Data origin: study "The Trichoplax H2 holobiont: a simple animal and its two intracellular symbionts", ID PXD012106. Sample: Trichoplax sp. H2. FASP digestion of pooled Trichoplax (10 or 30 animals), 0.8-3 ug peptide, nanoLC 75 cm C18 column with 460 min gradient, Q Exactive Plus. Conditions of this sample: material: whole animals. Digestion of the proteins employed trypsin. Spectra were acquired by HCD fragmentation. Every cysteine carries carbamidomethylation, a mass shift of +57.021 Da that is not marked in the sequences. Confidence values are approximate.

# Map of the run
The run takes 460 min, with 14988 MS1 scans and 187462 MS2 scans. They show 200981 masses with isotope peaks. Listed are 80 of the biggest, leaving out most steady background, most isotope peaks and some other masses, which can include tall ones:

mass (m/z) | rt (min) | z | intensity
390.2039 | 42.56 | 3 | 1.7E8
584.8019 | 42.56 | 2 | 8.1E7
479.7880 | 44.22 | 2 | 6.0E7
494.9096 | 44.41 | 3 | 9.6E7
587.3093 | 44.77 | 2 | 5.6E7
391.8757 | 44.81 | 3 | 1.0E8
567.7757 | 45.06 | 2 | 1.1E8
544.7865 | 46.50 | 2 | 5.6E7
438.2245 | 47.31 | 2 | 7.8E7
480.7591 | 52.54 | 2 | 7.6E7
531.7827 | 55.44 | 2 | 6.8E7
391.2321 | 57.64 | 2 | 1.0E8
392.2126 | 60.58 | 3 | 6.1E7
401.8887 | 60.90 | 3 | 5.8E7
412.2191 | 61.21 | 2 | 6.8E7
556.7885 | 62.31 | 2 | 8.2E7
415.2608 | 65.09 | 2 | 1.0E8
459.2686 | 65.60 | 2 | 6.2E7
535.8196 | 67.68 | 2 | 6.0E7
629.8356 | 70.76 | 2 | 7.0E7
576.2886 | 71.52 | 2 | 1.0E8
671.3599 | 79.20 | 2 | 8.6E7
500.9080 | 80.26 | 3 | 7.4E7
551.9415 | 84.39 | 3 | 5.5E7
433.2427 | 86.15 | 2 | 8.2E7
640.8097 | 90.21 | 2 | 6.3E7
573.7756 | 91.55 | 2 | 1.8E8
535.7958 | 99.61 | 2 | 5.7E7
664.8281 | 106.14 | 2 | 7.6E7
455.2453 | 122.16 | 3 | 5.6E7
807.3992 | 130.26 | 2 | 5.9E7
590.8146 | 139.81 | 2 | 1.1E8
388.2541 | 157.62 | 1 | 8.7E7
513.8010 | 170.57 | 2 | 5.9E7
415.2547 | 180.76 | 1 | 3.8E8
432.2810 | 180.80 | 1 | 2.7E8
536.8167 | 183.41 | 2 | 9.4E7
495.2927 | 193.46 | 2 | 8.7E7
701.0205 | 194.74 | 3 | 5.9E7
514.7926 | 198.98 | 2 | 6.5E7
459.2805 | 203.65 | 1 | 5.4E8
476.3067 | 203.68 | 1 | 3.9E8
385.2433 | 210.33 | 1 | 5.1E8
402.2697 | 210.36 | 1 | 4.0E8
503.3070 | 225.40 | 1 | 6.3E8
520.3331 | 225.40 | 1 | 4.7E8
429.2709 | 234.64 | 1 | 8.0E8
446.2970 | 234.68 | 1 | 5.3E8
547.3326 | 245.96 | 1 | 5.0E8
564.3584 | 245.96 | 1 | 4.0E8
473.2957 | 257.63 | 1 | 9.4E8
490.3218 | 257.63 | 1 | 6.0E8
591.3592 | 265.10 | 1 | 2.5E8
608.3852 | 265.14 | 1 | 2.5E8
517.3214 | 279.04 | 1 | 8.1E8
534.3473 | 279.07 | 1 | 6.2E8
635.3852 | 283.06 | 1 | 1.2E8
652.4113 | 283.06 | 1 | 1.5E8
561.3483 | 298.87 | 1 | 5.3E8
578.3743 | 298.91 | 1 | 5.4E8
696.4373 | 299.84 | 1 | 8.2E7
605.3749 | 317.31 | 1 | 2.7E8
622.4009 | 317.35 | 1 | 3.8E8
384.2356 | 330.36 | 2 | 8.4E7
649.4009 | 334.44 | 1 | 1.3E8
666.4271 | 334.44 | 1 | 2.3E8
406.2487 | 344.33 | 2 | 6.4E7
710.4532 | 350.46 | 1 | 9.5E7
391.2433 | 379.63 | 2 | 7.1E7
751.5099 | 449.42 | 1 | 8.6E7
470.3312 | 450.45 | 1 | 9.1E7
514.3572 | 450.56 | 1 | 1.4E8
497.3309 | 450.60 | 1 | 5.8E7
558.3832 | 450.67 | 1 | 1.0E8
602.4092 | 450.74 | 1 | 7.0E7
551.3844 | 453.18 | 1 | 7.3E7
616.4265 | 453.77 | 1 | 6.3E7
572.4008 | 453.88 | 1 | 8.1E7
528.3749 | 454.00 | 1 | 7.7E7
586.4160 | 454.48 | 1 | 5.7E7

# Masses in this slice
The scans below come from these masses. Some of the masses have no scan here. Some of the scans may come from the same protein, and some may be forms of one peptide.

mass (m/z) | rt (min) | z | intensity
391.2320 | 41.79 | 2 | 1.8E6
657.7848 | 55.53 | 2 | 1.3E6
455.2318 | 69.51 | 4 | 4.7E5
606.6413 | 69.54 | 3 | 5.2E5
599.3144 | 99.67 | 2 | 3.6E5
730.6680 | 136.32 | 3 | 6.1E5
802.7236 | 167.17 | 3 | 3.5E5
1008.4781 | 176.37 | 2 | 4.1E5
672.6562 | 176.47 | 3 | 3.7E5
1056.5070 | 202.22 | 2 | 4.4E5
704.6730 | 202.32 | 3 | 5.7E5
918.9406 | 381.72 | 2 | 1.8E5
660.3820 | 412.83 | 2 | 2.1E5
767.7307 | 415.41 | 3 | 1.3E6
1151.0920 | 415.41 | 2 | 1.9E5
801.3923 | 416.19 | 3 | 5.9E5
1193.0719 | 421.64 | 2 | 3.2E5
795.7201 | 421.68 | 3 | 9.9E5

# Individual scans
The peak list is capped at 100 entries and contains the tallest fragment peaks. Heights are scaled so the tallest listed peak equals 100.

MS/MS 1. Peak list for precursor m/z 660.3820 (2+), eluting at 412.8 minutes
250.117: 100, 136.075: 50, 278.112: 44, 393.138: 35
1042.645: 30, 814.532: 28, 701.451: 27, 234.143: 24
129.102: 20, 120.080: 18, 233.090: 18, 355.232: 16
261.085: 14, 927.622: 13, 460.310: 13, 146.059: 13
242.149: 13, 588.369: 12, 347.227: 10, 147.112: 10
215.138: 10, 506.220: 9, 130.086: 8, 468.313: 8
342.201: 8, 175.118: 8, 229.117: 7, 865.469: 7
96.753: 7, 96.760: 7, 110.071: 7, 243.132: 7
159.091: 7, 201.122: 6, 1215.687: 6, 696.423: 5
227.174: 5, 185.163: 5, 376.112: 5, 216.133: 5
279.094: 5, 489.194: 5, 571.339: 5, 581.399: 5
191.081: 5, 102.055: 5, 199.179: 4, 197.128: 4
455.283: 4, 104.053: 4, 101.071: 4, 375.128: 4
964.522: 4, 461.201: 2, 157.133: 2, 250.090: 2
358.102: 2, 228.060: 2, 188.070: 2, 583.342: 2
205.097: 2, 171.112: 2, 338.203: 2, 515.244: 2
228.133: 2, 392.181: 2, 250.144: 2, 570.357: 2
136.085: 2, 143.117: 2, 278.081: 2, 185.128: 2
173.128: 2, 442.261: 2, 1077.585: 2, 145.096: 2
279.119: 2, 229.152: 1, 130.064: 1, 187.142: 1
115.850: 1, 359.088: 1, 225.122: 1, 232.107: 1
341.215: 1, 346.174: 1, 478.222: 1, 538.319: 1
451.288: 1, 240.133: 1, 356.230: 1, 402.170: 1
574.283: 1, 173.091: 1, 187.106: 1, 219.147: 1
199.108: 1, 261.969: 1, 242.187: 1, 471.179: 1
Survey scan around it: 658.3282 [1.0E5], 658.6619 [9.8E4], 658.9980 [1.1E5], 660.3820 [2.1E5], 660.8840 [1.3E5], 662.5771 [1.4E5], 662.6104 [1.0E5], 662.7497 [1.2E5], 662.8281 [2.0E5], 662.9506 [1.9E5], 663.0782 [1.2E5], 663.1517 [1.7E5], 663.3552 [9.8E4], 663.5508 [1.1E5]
Labelled peaks: y1 147.11; y2 234.14; y3 347.23; y4 460.31; y5 588.37; y6 701.45; y7 814.53; y8 927.62; y9 1042.65; b2 278.11; b3 393.14; b4 506.22; y1-H2O 129.10; y1-NH3 130.09; y2-H2O 216.13; y5-H2O 570.36; y5-NH3 571.34; b2-NH3 261.09; b3-H2O 375.13; b3-NH3 376.11; b4-NH3 489.19; a2 250.12; internal-LS-CO 173.13; internal-LL-CO 199.18; internal-LS 201.12; internal-LL 227.17; internal-DL 229.12; internal-LQ 242.15; internal-YD 279.09; internal-DLL 342.20; internal-LLQ 355.23; internal-YDL 392.18; internal-QLLS 442.26; internal-DLLL 455.28; internal-LLLQ 468.31; immonium Q 101.07; immonium Y 136.08
Possible peptides:
- NYDLLLQLLSK, probability 0.99
From: Spectrin beta chain (TRIADDRAFT_32414, B3SAT8, Trichoplax adhaerens)

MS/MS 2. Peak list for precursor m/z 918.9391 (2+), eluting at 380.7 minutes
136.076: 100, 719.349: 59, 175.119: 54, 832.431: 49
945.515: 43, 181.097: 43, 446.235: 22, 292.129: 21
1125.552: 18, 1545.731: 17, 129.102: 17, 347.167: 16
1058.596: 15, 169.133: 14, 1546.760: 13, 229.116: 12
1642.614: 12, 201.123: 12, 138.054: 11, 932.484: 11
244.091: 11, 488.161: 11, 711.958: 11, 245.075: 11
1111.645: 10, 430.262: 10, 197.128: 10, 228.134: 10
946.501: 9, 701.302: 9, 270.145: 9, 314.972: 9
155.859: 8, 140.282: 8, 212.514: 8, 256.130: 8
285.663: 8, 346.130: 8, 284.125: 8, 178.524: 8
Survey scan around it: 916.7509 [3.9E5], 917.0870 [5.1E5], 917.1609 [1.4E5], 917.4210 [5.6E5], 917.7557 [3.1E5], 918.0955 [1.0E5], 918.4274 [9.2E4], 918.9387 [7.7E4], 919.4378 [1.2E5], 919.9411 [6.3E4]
Labelled peaks: y1 175.12; y3 347.17; y4 446.24; y6 719.35; y7 832.43; y8 945.52; y9 1058.60; b2 292.13; internal-LS 201.12; internal-QD 244.09; internal-DE 245.08; internal-DENE 488.16; immonium Y 136.08
Possible peptides:
- YQDENEILLSWVGDR, probability 0.99
From: Spectrin beta chain (TRIADDRAFT_32414, B3SAT8, Trichoplax adhaerens)

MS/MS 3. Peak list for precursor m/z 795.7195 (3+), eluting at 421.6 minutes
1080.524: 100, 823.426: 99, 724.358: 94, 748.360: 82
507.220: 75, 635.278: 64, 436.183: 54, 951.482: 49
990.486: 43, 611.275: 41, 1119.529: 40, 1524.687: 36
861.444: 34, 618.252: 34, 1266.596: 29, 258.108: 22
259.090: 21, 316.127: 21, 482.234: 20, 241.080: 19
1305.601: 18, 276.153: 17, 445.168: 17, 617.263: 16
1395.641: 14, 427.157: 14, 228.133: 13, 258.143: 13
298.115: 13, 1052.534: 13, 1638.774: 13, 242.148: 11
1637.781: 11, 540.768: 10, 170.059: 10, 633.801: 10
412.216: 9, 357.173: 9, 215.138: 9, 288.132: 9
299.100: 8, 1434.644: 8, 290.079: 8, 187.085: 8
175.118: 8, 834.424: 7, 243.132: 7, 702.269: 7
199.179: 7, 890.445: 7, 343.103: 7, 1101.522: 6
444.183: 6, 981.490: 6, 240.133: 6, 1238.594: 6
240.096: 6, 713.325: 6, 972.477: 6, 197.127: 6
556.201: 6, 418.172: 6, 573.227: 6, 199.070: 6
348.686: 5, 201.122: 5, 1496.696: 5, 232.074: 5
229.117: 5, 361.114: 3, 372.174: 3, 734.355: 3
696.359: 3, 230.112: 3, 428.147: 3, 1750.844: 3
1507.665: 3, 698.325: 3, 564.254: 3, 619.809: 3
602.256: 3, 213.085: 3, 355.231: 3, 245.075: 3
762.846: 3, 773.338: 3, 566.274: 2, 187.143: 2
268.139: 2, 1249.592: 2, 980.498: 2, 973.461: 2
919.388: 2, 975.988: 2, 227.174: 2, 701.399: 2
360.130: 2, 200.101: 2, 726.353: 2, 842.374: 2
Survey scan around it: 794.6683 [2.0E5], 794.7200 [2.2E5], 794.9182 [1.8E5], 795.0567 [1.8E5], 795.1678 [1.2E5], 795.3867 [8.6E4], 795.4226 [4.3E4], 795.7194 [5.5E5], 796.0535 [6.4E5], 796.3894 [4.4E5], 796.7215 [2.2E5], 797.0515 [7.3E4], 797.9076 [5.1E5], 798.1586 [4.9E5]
Labelled peaks: y2 276.15; y3 436.18; y4 507.22; y5 635.28; y6 748.36; y7 861.44; y8 990.49; y9 1119.53; y10 1305.60; y11 1434.64; b2 268.14; b4 482.23; b5 611.28; b6 724.36; b7 823.43; b7++ 412.22; b8 951.48; b9 1080.52; b9++ 540.77; b10 1266.60; b10++ 633.80; b11 1395.64; b11++ 698.33; b12 1524.69; b12++ 762.85; b13 1637.78; b14 1750.84; y2-H2O 258.14; y3-H2O 418.17; y5-H2O 617.26; y5-NH3 618.25; y8-H2O 972.48; y8-NH3 973.46; y9-H2O 1101.52; y12-NH3++ 773.34; b12-NH3 1507.67; a6 696.36; a9 1052.53; a12 1496.70; internal-LL-CO 199.18; internal-QA 200.10; internal-EI-CO 215.14; internal-LL 227.17; internal-VQ 228.13; internal-QE-CO 230.11; internal-AC 232.07; internal-QE-H2O 240.10; internal-EE-H2O 241.08; internal-LQ 242.15; internal-EI 243.13; internal-DE 245.08; internal-QE 258.11; internal-EE 259.09; internal-EW-CO 288.13; internal-CE 290.08; internal-EW-H2O 298.12; internal-EW 316.13; internal-ACE-H2O 343.10; internal-LLQ 355.23; internal-VQE 357.17; internal-QAC 360.13; internal-ACE 361.11; internal-EEL 372.17; internal-EWE-H2O 427.16; internal-QEW 444.18; internal-EWE 445.17; internal-QEWE 573.23; b13 iso1 1638.77
Possible peptides:
- (pyro)-QRVDEIVQEWEELLQACEK, probability 0.99
From: Spectrin beta chain (TRIADDRAFT_32414, B3SAT8, Trichoplax adhaerens)

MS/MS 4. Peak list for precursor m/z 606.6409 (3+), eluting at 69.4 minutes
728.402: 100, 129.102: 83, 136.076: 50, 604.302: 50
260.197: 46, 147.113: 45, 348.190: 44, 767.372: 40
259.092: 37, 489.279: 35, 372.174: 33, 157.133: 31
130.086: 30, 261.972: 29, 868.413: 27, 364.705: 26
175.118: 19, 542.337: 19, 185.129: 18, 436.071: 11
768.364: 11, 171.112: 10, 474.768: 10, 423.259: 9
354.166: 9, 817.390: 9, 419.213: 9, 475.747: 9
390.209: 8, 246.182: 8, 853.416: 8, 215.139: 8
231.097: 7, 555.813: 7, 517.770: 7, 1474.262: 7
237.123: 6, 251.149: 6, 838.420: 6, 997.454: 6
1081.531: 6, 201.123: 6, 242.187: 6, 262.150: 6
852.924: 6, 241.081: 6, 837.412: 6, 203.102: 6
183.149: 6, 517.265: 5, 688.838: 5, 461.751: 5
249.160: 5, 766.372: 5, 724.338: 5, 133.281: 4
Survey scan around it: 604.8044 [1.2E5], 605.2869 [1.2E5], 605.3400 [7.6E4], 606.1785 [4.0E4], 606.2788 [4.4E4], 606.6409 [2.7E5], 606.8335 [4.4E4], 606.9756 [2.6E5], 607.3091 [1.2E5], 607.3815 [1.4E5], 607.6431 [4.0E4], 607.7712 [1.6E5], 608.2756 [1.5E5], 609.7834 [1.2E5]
Labelled peaks: y1 175.12; y2 262.15; y3 390.21; y4 489.28; y5 604.30; y6 767.37; y7 868.41; y11++ 688.84; y13++ 817.39; y14++ 852.92; b2 185.13; b7 837.41; b7++ 419.21; b8++ 475.75; b9-H2O++ 517.27; b9-NH3++ 517.77; a2 157.13; internal-EEL-H2O 354.17; internal-EEL 372.17; immonium Y 136.08
Possible peptides:
- LAKEHEELTYDVQSR, probability 0.99
From: Spectrin beta chain (TRIADDRAFT_32414, B3SAT8, Trichoplax adhaerens)

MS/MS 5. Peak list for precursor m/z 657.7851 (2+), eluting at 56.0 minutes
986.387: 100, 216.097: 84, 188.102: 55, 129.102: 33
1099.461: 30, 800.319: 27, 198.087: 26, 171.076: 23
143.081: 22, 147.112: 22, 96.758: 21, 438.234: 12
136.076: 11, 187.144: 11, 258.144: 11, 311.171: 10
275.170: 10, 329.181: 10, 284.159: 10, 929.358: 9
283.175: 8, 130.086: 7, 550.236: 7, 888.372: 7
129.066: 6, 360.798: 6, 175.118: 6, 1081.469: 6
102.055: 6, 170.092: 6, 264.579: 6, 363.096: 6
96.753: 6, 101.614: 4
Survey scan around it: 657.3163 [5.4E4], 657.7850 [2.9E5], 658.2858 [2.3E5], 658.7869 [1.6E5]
Labelled peaks: y1 147.11; y2 275.17; y3 438.23; y6 800.32; y7 929.36; y8 986.39; y9 1099.46; y9++ 550.24; b2 216.10; b3 329.18; y1-H2O 129.10; y1-NH3 130.09; y2-NH3 258.14; y9-H2O 1081.47; b2-H2O 198.09; b3-H2O 311.17; a2 188.10; internal-CSD 363.10; immonium E 102.06; immonium Y 136.08
Possible peptides:
- NTLGECSDYQK, probability 0.99
From: Spectrin beta chain (TRIADDRAFT_32414, B3SAT8, Trichoplax adhaerens)

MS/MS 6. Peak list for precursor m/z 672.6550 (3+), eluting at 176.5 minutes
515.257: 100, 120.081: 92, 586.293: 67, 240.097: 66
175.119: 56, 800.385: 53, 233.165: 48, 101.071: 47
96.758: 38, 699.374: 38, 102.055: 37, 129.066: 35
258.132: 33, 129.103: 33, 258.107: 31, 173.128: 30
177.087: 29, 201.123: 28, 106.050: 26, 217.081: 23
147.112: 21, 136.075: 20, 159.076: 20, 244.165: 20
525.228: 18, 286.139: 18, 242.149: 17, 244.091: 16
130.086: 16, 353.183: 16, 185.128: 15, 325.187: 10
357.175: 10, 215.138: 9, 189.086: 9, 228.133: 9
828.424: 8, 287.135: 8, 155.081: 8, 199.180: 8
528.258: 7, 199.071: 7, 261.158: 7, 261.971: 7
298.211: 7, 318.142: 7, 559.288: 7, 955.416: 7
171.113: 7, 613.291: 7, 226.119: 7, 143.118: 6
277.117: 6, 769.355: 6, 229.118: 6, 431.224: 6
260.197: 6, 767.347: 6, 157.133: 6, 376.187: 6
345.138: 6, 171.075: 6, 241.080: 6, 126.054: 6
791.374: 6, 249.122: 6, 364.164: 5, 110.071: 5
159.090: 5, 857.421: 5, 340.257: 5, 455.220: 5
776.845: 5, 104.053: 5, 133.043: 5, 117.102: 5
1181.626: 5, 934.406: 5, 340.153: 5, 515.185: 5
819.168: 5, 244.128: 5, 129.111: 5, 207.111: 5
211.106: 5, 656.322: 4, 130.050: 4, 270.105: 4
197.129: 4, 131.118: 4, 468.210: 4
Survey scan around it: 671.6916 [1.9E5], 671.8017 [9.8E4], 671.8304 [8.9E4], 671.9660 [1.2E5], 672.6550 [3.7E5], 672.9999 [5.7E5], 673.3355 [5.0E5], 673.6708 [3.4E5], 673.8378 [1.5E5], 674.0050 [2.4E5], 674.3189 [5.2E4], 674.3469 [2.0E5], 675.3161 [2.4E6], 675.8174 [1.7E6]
Labelled peaks: y1 175.12; y4 515.26; y4++ 258.13; y5 586.29; y6 699.37; b2 258.11; b6 656.32; y4-H2O++ 249.12; b2-H2O 240.10; b2-NH3 241.08; b3-H2O 353.18; b4-H2O 468.21; b5-H2O 525.23; b7-H2O 767.35; a1 102.06; internal-IDG 286.14; internal-SEQ 345.14; internal-QID 357.18; immonium Q 101.07
Possible peptides:
- EQIDGLESTSEQLAPQDR, probability 0.90
From: Spectrin beta chain (TRIADDRAFT_32414, B3SAT8, Trichoplax adhaerens)

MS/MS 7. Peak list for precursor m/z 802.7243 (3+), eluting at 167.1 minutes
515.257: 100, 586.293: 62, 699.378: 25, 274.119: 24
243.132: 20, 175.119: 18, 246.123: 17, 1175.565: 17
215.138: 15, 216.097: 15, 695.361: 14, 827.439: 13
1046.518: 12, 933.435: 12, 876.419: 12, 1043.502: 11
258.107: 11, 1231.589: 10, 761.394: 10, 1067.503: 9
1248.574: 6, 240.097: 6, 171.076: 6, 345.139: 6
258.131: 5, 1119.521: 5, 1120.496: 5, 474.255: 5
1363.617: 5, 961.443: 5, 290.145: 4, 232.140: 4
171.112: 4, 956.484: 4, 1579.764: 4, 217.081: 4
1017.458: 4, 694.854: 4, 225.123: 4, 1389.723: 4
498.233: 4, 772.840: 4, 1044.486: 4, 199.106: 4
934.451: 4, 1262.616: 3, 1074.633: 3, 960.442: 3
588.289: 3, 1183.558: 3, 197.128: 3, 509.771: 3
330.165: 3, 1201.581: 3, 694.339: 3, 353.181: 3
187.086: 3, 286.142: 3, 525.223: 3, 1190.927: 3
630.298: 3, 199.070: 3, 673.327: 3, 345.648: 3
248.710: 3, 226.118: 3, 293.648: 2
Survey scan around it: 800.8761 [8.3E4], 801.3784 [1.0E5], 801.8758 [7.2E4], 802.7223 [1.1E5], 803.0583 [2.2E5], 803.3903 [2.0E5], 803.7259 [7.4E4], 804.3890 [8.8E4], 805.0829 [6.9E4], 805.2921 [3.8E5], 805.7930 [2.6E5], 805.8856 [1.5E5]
Compared with scan 6, the neutral mass is about 390.21 Da heavier. The peaks in common include that scan's y1, y4, y4++, y5 and y6. Moved by the same mass: that scan's b6 to 1046.52 (b9 here).
Labelled peaks: y1 175.12; y2 290.15; y4 515.26; y4++ 258.13; y5 586.29; y5++ 293.65; y6 699.38; y7 827.44; y8 956.48; y9 1043.50; y11 1231.59; b6 761.39; b7 876.42; b8 933.44; b9 1046.52; b10 1175.57; b10++ 588.29; b11 1262.62; y4-NH3 498.23; b5-H2O 630.30; b12-H2O++ 673.33; internal-GL 171.11; internal-ES-H2O 199.07; internal-LE-CO 215.14; internal-ES 217.08; internal-LE-H2O 225.12; internal-PQ 226.12; internal-EQ-H2O 240.10; internal-LE 243.13; internal-EQ 258.11; internal-LES 330.17; internal-SEQ 345.14
Possible peptides:
- AYREQIDGLESTSEQLAPQDR, probability 0.99
From: Spectrin beta chain (TRIADDRAFT_32414, B3SAT8, Trichoplax adhaerens)

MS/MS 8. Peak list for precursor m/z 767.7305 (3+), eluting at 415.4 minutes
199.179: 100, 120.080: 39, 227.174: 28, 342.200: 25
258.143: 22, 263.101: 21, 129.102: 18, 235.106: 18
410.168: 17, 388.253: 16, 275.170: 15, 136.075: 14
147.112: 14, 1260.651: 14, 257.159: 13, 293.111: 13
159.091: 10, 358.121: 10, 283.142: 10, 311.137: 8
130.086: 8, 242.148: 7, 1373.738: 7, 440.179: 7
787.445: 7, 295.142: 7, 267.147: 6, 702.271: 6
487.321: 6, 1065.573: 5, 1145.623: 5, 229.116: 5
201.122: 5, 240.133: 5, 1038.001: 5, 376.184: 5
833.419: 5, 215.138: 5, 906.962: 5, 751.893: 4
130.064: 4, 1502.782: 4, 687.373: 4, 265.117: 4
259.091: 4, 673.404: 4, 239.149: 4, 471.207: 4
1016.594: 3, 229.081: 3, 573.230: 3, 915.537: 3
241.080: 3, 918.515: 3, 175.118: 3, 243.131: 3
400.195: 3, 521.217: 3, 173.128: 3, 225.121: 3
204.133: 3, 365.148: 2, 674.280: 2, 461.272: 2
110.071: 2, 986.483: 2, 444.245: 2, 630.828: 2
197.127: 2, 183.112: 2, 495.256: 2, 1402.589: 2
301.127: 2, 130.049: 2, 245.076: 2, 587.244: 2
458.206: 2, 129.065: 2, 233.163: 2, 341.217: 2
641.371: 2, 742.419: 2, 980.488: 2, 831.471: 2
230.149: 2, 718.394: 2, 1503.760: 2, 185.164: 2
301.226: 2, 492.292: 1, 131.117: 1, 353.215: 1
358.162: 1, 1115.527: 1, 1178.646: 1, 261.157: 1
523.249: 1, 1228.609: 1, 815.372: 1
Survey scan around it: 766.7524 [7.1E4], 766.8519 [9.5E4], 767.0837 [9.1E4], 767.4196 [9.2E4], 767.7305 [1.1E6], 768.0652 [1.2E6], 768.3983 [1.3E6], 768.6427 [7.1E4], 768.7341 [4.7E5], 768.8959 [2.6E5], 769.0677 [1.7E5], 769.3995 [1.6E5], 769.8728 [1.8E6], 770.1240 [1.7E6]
Labelled peaks: y1 147.11; y2 275.17; y3 388.25; y4 487.32; y5 673.40; y6 787.45; y7 915.54; y8 1016.59; y9 1145.62; y10 1260.65; y10++ 630.83; y11 1373.74; y11++ 687.37; y12 1502.78; y12++ 751.89; y13++ 833.42; y14++ 906.96; y15++ 980.49; y16++ 1038.00; b2 227.17; b3 342.20; y1-H2O 129.10; y1-NH3 130.09; y2-H2O 257.16; y2-NH3 258.14; a2 199.18; internal-LD-CO 201.12; internal-EI-CO 215.14; internal-EI-H2O 225.12; internal-LD 229.12; internal-TK 230.15; internal-DF-CO 235.11; internal-IQ 242.15; internal-EI 243.13; internal-DE 245.08; internal-DF 263.10; internal-YE-CO 265.12; internal-FF-CO 267.15; internal-FY-CO 283.14; internal-YE 293.11; internal-FF 295.14; internal-NW 301.13; internal-FY 311.14; internal-VIQ 341.22; internal-EID 358.16; internal-LDF 376.18; internal-NWV 400.20; internal-DFF 410.17; internal-FYE 440.18; internal-FFY 458.21; internal-YEID 521.22; internal-LDFF 523.25; internal-DFFY 573.23; internal-FFYE 587.24; immonium F 120.08; immonium Y 136.08; immonium W 159.09
Possible peptides:
- LLDFFYEIDETKNWVIQK, probability 0.99
From: Spectrin beta chain (TRIADDRAFT_32414, B3SAT8, Trichoplax adhaerens)

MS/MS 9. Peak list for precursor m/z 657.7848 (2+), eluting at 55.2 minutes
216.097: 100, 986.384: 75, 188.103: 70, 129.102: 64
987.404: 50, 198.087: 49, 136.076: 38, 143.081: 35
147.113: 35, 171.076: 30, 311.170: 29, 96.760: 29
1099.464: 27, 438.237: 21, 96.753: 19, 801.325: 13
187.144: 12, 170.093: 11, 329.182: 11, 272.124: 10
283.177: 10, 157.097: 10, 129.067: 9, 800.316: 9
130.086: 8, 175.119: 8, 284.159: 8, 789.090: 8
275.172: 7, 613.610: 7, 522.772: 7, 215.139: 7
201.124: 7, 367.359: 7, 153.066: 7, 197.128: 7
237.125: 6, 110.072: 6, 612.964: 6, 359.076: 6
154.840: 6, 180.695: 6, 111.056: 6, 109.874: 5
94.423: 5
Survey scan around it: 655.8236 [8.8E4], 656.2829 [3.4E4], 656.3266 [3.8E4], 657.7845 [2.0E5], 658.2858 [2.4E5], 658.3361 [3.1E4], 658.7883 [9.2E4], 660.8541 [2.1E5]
The same precursor as scan 5. Shared peaks include scan 5's b2, b3, y1, y2, y3, y6, y8 and y9.
Labelled peaks: y1 147.11; y2 275.17; y3 438.24; y6 800.32; y8 986.38; y9 1099.46; b2 216.10; b3 329.18; y1-H2O 129.10; y1-NH3 130.09; b2-H2O 198.09; b3-H2O 311.17; a2 188.10; internal-TL-CO 187.14; internal-TL-H2O 197.13; internal-TL 215.14; immonium Y 136.08
Possible peptides:
- NTLGECSDYQK, probability 0.99
From: Spectrin beta chain (TRIADDRAFT_32414, B3SAT8, Trichoplax adhaerens)

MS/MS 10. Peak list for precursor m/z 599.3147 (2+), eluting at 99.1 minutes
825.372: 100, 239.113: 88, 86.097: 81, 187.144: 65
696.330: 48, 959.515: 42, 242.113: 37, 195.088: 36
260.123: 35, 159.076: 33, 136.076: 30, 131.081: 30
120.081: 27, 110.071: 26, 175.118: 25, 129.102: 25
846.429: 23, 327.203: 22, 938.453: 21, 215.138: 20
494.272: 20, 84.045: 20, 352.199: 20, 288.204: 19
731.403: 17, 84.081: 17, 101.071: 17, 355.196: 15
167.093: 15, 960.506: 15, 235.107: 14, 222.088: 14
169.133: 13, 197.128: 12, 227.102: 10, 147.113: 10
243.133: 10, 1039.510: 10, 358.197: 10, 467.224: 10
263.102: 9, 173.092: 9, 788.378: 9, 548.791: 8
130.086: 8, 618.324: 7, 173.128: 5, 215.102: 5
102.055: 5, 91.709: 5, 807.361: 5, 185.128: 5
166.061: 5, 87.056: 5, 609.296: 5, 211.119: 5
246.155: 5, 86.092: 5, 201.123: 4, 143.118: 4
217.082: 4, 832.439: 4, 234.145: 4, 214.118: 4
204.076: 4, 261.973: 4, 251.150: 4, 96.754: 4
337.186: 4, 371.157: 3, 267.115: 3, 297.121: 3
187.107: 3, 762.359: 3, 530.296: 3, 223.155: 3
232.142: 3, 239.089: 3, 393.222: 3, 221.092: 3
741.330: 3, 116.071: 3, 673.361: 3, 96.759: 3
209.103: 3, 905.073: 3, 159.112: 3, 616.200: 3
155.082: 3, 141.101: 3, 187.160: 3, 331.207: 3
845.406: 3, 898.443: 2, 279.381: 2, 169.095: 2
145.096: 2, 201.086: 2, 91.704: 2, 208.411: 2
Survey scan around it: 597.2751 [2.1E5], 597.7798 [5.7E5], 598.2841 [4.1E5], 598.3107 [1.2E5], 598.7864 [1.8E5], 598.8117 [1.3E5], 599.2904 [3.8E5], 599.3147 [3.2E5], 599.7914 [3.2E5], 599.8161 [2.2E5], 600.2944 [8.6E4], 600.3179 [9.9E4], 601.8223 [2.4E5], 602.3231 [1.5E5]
Labelled peaks: y1 175.12; y2 288.20; y5 618.32; y6 731.40; y7 846.43; y8 959.52; y9++ 548.79; b2 239.11; b3 352.20; b4 467.22; a2 211.12; immonium E-H2O 84.05; immonium L/I 86.10; immonium N 87.06; immonium E 102.06; immonium H 110.07
Possible peptides:
- THLDLSNEIR, probability 0.99
From: Spectrin beta chain (TRIADDRAFT_32414, B3SAT8, Trichoplax adhaerens)

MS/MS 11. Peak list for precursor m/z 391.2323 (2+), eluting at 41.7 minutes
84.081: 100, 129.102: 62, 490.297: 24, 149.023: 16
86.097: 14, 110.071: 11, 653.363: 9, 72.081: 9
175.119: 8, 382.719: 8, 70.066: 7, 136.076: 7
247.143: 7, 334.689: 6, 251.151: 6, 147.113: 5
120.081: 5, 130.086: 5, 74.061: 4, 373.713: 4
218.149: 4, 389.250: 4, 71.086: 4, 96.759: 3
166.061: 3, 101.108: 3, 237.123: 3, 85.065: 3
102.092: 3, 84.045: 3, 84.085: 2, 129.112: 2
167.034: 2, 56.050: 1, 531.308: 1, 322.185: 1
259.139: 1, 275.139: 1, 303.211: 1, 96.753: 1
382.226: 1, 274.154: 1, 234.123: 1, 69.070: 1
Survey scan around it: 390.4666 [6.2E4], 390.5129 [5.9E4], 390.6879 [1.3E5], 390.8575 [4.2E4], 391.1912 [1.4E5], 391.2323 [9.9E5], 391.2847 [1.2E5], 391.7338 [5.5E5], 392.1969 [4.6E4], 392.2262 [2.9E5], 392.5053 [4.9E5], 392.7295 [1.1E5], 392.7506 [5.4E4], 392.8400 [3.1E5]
Labelled peaks: y1 147.11; y2 218.15; y5 531.31; y6++ 334.69; b2 251.15; b3 322.19; y1-H2O 129.10; y1-NH3 130.09; parent-H2O++ 382.23; parent-NH3++ 382.72; immonium E-H2O 84.05; immonium K-NH3 84.08; immonium L/I 86.10; immonium K 101.11; immonium H 110.07
Possible peptides:
- LHAIEAK, probability 0.95
From: Spectrin beta chain (TRIADDRAFT_32414, B3SAT8, Trichoplax adhaerens)

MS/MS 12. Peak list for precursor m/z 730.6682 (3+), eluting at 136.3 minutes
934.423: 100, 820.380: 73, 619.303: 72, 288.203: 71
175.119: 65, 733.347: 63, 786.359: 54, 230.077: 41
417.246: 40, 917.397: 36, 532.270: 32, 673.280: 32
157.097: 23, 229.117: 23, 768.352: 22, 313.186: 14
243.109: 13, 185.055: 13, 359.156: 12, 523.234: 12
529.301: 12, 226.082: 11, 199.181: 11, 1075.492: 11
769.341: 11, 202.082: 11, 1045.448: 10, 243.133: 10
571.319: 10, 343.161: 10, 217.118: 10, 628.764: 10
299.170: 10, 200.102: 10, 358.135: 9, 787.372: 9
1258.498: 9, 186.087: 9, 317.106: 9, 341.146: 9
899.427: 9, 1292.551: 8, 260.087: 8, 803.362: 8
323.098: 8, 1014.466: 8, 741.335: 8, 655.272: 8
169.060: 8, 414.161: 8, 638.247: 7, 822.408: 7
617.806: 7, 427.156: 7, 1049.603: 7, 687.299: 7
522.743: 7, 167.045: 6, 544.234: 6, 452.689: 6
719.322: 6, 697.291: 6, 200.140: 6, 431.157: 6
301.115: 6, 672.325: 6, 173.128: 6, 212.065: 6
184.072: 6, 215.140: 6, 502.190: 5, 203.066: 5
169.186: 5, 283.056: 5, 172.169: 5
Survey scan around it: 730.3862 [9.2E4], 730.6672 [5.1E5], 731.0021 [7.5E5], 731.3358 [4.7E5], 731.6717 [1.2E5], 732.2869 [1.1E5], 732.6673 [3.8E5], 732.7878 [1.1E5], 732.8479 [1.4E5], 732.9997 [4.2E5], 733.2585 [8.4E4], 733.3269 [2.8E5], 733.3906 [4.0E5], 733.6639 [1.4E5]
Labelled peaks: y1 175.12; y2 288.20; y3 417.25; y4 532.27; y5 619.30; y6 733.35; y7 820.38; y8 934.42; b2 157.10; b4 359.16; b6 544.23; b7 673.28; b8 786.36; b10 1014.47; y8-NH3 917.40; y9-NH3 1045.45; y9-H2O++ 522.74; y9-NH3++ 523.23; b4-H2O 341.15; b7-H2O 655.27; b8-H2O 768.35; b8-NH3 769.34; internal-NS-H2O 184.07; internal-SD-H2O 185.06; internal-GQ 186.09; internal-NS 202.08; internal-SD 203.07; internal-EL-CO 215.14; internal-ID 229.12; internal-DN 230.08; internal-NQ 243.11; internal-EL 243.13; internal-GSD 260.09; internal-DGQ 301.12; internal-NSD 317.11; internal-IDN 343.16; internal-DNQ 358.14
Possible peptides:
- VGSDGQELIDNQNSNSDEIR, probability 0.99
From: Spectrin beta chain (TRIADDRAFT_32414, B3SAT8, Trichoplax adhaerens)

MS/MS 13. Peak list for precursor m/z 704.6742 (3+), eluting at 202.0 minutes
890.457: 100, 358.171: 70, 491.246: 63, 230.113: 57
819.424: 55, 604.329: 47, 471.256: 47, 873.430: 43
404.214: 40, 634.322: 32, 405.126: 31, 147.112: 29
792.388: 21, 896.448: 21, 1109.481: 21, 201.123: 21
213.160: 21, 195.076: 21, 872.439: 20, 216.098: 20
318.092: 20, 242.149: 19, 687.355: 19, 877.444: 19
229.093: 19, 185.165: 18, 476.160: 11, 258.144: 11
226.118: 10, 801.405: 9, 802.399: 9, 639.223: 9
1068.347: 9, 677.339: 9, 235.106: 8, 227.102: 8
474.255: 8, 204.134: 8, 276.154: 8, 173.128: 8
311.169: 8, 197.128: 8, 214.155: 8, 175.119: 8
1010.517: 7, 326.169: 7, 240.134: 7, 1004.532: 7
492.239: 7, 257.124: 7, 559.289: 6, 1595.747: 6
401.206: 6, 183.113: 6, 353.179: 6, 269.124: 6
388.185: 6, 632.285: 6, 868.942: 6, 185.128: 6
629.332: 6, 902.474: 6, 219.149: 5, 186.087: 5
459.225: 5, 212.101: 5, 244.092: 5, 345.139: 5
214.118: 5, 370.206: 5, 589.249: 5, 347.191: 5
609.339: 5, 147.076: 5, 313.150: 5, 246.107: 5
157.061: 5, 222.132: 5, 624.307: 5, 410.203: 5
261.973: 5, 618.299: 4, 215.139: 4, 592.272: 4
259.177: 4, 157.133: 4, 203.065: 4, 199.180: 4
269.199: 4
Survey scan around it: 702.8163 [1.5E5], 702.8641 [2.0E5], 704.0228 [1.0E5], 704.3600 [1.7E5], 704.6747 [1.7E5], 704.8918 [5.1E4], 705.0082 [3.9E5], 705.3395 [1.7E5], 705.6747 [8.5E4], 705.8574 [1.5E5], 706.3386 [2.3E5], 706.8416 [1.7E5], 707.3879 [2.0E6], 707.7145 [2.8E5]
Labelled peaks: y1 147.11; y2 276.15; y3 347.19; y4 404.21; y5 491.25; y6 604.33; y8 819.42; y9 890.46; b2 230.11; b3 358.17; b4 471.26; b5 634.32; b7 792.39; b10 1109.48; y2-H2O 258.14; y8-H2O 801.41; y8-NH3 802.40; y8-H2O++ 401.21; y9-H2O 872.44; y9-NH3 873.43; b2-H2O 212.10; internal-IA-CO 157.13; internal-LS-CO 173.13; internal-LS-H2O 183.11; internal-IA 185.13; internal-AN 186.09; internal-TL-H2O 197.13; internal-LS 201.12; internal-SD 203.07; internal-QI-CO 214.16; internal-TL 215.14; internal-NT 216.10; internal-YA 235.11; internal-QI 242.15; internal-ASS 246.11; internal-QQ 257.12; internal-SDD 318.09; internal-SGAE 345.14; internal-QQI 370.21; internal-SSDD 405.13
Possible peptides:
- TQQIYASSDDIANTLSGAEK, probability 0.99
From: Spectrin beta chain (TRIADDRAFT_32414, B3SAT8, Trichoplax adhaerens)

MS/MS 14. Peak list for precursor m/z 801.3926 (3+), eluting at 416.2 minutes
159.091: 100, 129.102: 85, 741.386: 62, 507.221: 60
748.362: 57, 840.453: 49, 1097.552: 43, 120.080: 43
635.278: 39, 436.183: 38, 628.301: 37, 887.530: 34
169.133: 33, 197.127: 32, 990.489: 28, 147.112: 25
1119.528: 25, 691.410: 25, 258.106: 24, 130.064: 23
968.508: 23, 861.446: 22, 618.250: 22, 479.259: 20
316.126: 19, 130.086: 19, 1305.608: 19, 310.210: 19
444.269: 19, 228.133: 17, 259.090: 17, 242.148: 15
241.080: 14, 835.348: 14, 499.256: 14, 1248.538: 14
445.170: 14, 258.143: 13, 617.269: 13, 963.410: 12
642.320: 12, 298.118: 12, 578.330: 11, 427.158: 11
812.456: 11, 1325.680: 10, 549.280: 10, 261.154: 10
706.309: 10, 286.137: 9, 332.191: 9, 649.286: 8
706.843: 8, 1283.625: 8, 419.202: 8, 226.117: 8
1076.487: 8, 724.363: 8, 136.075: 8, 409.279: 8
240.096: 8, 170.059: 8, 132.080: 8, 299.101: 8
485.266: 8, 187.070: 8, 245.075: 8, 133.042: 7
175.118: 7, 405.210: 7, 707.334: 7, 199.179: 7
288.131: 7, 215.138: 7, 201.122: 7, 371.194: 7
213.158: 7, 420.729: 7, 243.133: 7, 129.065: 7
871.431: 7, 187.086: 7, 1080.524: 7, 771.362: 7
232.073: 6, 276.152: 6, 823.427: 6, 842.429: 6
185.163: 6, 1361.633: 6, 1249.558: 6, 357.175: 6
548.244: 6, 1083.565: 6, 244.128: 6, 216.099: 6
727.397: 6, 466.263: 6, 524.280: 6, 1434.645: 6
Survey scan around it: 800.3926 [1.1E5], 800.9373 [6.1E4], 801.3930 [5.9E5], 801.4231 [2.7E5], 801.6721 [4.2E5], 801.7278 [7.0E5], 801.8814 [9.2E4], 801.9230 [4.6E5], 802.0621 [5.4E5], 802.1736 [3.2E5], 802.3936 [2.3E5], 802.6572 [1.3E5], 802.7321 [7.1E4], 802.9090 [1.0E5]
Relative to scan 3, the neutral mass is about 17.02 Da heavier. Shared peaks include that scan's y4, y5, y6, y7, y8, y9, y10 and y11. Shifted by that mass, divided by the ion's charge: that scan's b4 to 499.26, b5 to 628.30, b6 to 741.39, b7 to 840.45, b7++ to 420.73.
Labelled peaks: y1 147.11; y2 276.15; y3 436.18; y4 507.22; y5 635.28; y6 748.36; y7 861.45; y8 990.49; y9 1119.53; y10 1305.61; y11 1434.65; b4 499.26; b5 628.30; b6 741.39; b6++ 371.19; b7 840.45; b7++ 420.73; b8 968.51; b9 1097.55; b9++ 549.28; b10 1283.63; b10++ 642.32; b11++ 706.84; b12++ 771.36; y1-H2O 129.10; y1-NH3 130.09; y2-H2O 258.14; y5-H2O 617.27; y5-NH3 618.25; b6-NH3 724.36; b7-NH3 823.43; b9-NH3 1080.52; a7 812.46; internal-IV-CO 185.16; internal-IV 213.16; internal-EI-CO 215.14; internal-VQ 228.13; internal-AC 232.07; internal-QE-H2O 240.10; internal-EE-H2O 241.08; internal-LQ 242.15; internal-EI 243.13; internal-DE 245.08; internal-QE 258.11; internal-EE 259.09; internal-EW-CO 288.13; internal-EW-H2O 298.12; internal-EW 316.13; internal-VQE 357.18; internal-EWE-H2O 427.16; internal-EWE 445.17; immonium C(cam) 133.04; immonium W 159.09
Possible peptides:
- QRVDEIVQEWEELLQACEK, probability 0.99
From: Spectrin beta chain (TRIADDRAFT_32414, B3SAT8, Trichoplax adhaerens)

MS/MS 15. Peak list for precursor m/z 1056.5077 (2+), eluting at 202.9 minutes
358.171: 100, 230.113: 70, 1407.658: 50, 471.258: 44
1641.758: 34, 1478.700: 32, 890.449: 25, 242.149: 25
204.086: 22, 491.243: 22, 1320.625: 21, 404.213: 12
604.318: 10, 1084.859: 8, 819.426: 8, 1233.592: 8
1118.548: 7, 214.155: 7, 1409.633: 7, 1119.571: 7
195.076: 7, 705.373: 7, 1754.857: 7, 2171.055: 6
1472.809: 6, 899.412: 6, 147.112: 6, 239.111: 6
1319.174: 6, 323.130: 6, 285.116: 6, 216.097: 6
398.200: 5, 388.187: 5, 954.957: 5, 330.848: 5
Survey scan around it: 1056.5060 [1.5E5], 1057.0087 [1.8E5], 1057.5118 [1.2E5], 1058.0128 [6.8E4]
The same neutral mass as scan 13, at another charge. The peaks in common include that scan's b3, b4, y1, y4, y5, y6, y8 and y9.
Labelled peaks: y1 147.11; y4 404.21; y5 491.24; y6 604.32; y7 705.37; y8 819.43; y9 890.45; y11 1118.55; y12 1233.59; y13 1320.63; y15 1478.70; y16 1641.76; y17 1754.86; b2 230.11; b3 358.17; b4 471.26; b13 1407.66; internal-QI-CO 214.16; internal-NT 216.10; internal-QI 242.15
Possible peptides:
- TQQIYASSDDIANTLSGAEK, probability 0.99
From: Spectrin beta chain (TRIADDRAFT_32414, B3SAT8, Trichoplax adhaerens)

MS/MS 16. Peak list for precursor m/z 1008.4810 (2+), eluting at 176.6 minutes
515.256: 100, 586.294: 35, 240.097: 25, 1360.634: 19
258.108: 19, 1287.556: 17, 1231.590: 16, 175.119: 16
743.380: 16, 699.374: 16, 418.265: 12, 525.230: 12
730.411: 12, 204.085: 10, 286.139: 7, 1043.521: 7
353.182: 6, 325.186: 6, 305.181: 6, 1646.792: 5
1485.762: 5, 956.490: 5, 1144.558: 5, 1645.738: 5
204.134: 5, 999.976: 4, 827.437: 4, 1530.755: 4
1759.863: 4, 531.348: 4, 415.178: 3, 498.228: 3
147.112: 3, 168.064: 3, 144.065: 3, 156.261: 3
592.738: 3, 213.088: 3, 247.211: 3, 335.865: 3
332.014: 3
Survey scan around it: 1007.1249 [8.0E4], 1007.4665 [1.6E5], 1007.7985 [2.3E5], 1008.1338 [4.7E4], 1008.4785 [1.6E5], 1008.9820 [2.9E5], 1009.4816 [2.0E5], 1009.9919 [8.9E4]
The same neutral mass as scan 6, in a different charge state and at about the same time. Shared peaks include that scan's b2, y1, y4, y5 and y6.
Labelled peaks: y1 175.12; y4 515.26; y5 586.29; y6 699.37; y7 827.44; y10 1144.56; y11 1231.59; y12 1360.63; b2 258.11; y4-NH3 498.23; b2-H2O 240.10; b3-H2O 353.18; b5-H2O 525.23; internal-IDG 286.14
Possible peptides:
- EQIDGLESTSEQLAPQDR, probability 0.99
From: Spectrin beta chain (TRIADDRAFT_32414, B3SAT8, Trichoplax adhaerens)

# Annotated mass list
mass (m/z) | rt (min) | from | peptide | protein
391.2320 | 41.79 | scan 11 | LHAIEAK | Spectrin beta chain (B3SAT8)
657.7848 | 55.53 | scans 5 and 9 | NTLGECSDYQK | Spectrin beta chain (B3SAT8)
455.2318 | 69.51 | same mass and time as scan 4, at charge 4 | LAKEHEELTYDVQSR | Spectrin beta chain (B3SAT8)
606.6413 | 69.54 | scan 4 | LAKEHEELTYDVQSR | Spectrin beta chain (B3SAT8)
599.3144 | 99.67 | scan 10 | THLDLSNEIR | Spectrin beta chain (B3SAT8)
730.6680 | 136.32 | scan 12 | VGSDGQELIDNQNSNSDEIR | Spectrin beta chain (B3SAT8)
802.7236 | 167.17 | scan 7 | AYREQIDGLESTSEQLAPQDR | Spectrin beta chain (B3SAT8)
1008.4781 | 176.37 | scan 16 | EQIDGLESTSEQLAPQDR | Spectrin beta chain (B3SAT8)
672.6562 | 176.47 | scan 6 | EQIDGLESTSEQLAPQDR | Spectrin beta chain (B3SAT8)
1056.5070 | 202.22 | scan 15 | TQQIYASSDDIANTLSGAEK | Spectrin beta chain (B3SAT8)
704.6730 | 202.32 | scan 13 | TQQIYASSDDIANTLSGAEK | Spectrin beta chain (B3SAT8)
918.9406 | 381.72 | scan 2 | YQDENEILLSWVGDR | Spectrin beta chain (B3SAT8)
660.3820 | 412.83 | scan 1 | NYDLLLQLLSK | Spectrin beta chain (B3SAT8)
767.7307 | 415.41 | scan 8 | LLDFFYEIDETKNWVIQK | Spectrin beta chain (B3SAT8)
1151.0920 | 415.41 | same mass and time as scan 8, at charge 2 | LLDFFYEIDETKNWVIQK | Spectrin beta chain (B3SAT8)
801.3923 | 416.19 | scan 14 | QRVDEIVQEWEELLQACEK | Spectrin beta chain (B3SAT8)
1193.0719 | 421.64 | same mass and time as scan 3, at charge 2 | (pyro)-QRVDEIVQEWEELLQACEK | Spectrin beta chain (B3SAT8)
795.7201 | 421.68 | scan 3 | (pyro)-QRVDEIVQEWEELLQACEK | Spectrin beta chain (B3SAT8)

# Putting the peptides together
- Scans 1, 2, 3, 4, 5, 6, 7, 8, 9, 10, 11, 12, 13, 14, 15 and 16: 12 peptides of Spectrin beta chain (TRIADDRAFT_32414, B3SAT8, Trichoplax adhaerens). These scans cover residues 766-796, 811-821, 835-849, 889-908, 938-955, 993-999, 1037-1047, 1061-1095 and 1121-1139 of its 2211 residues.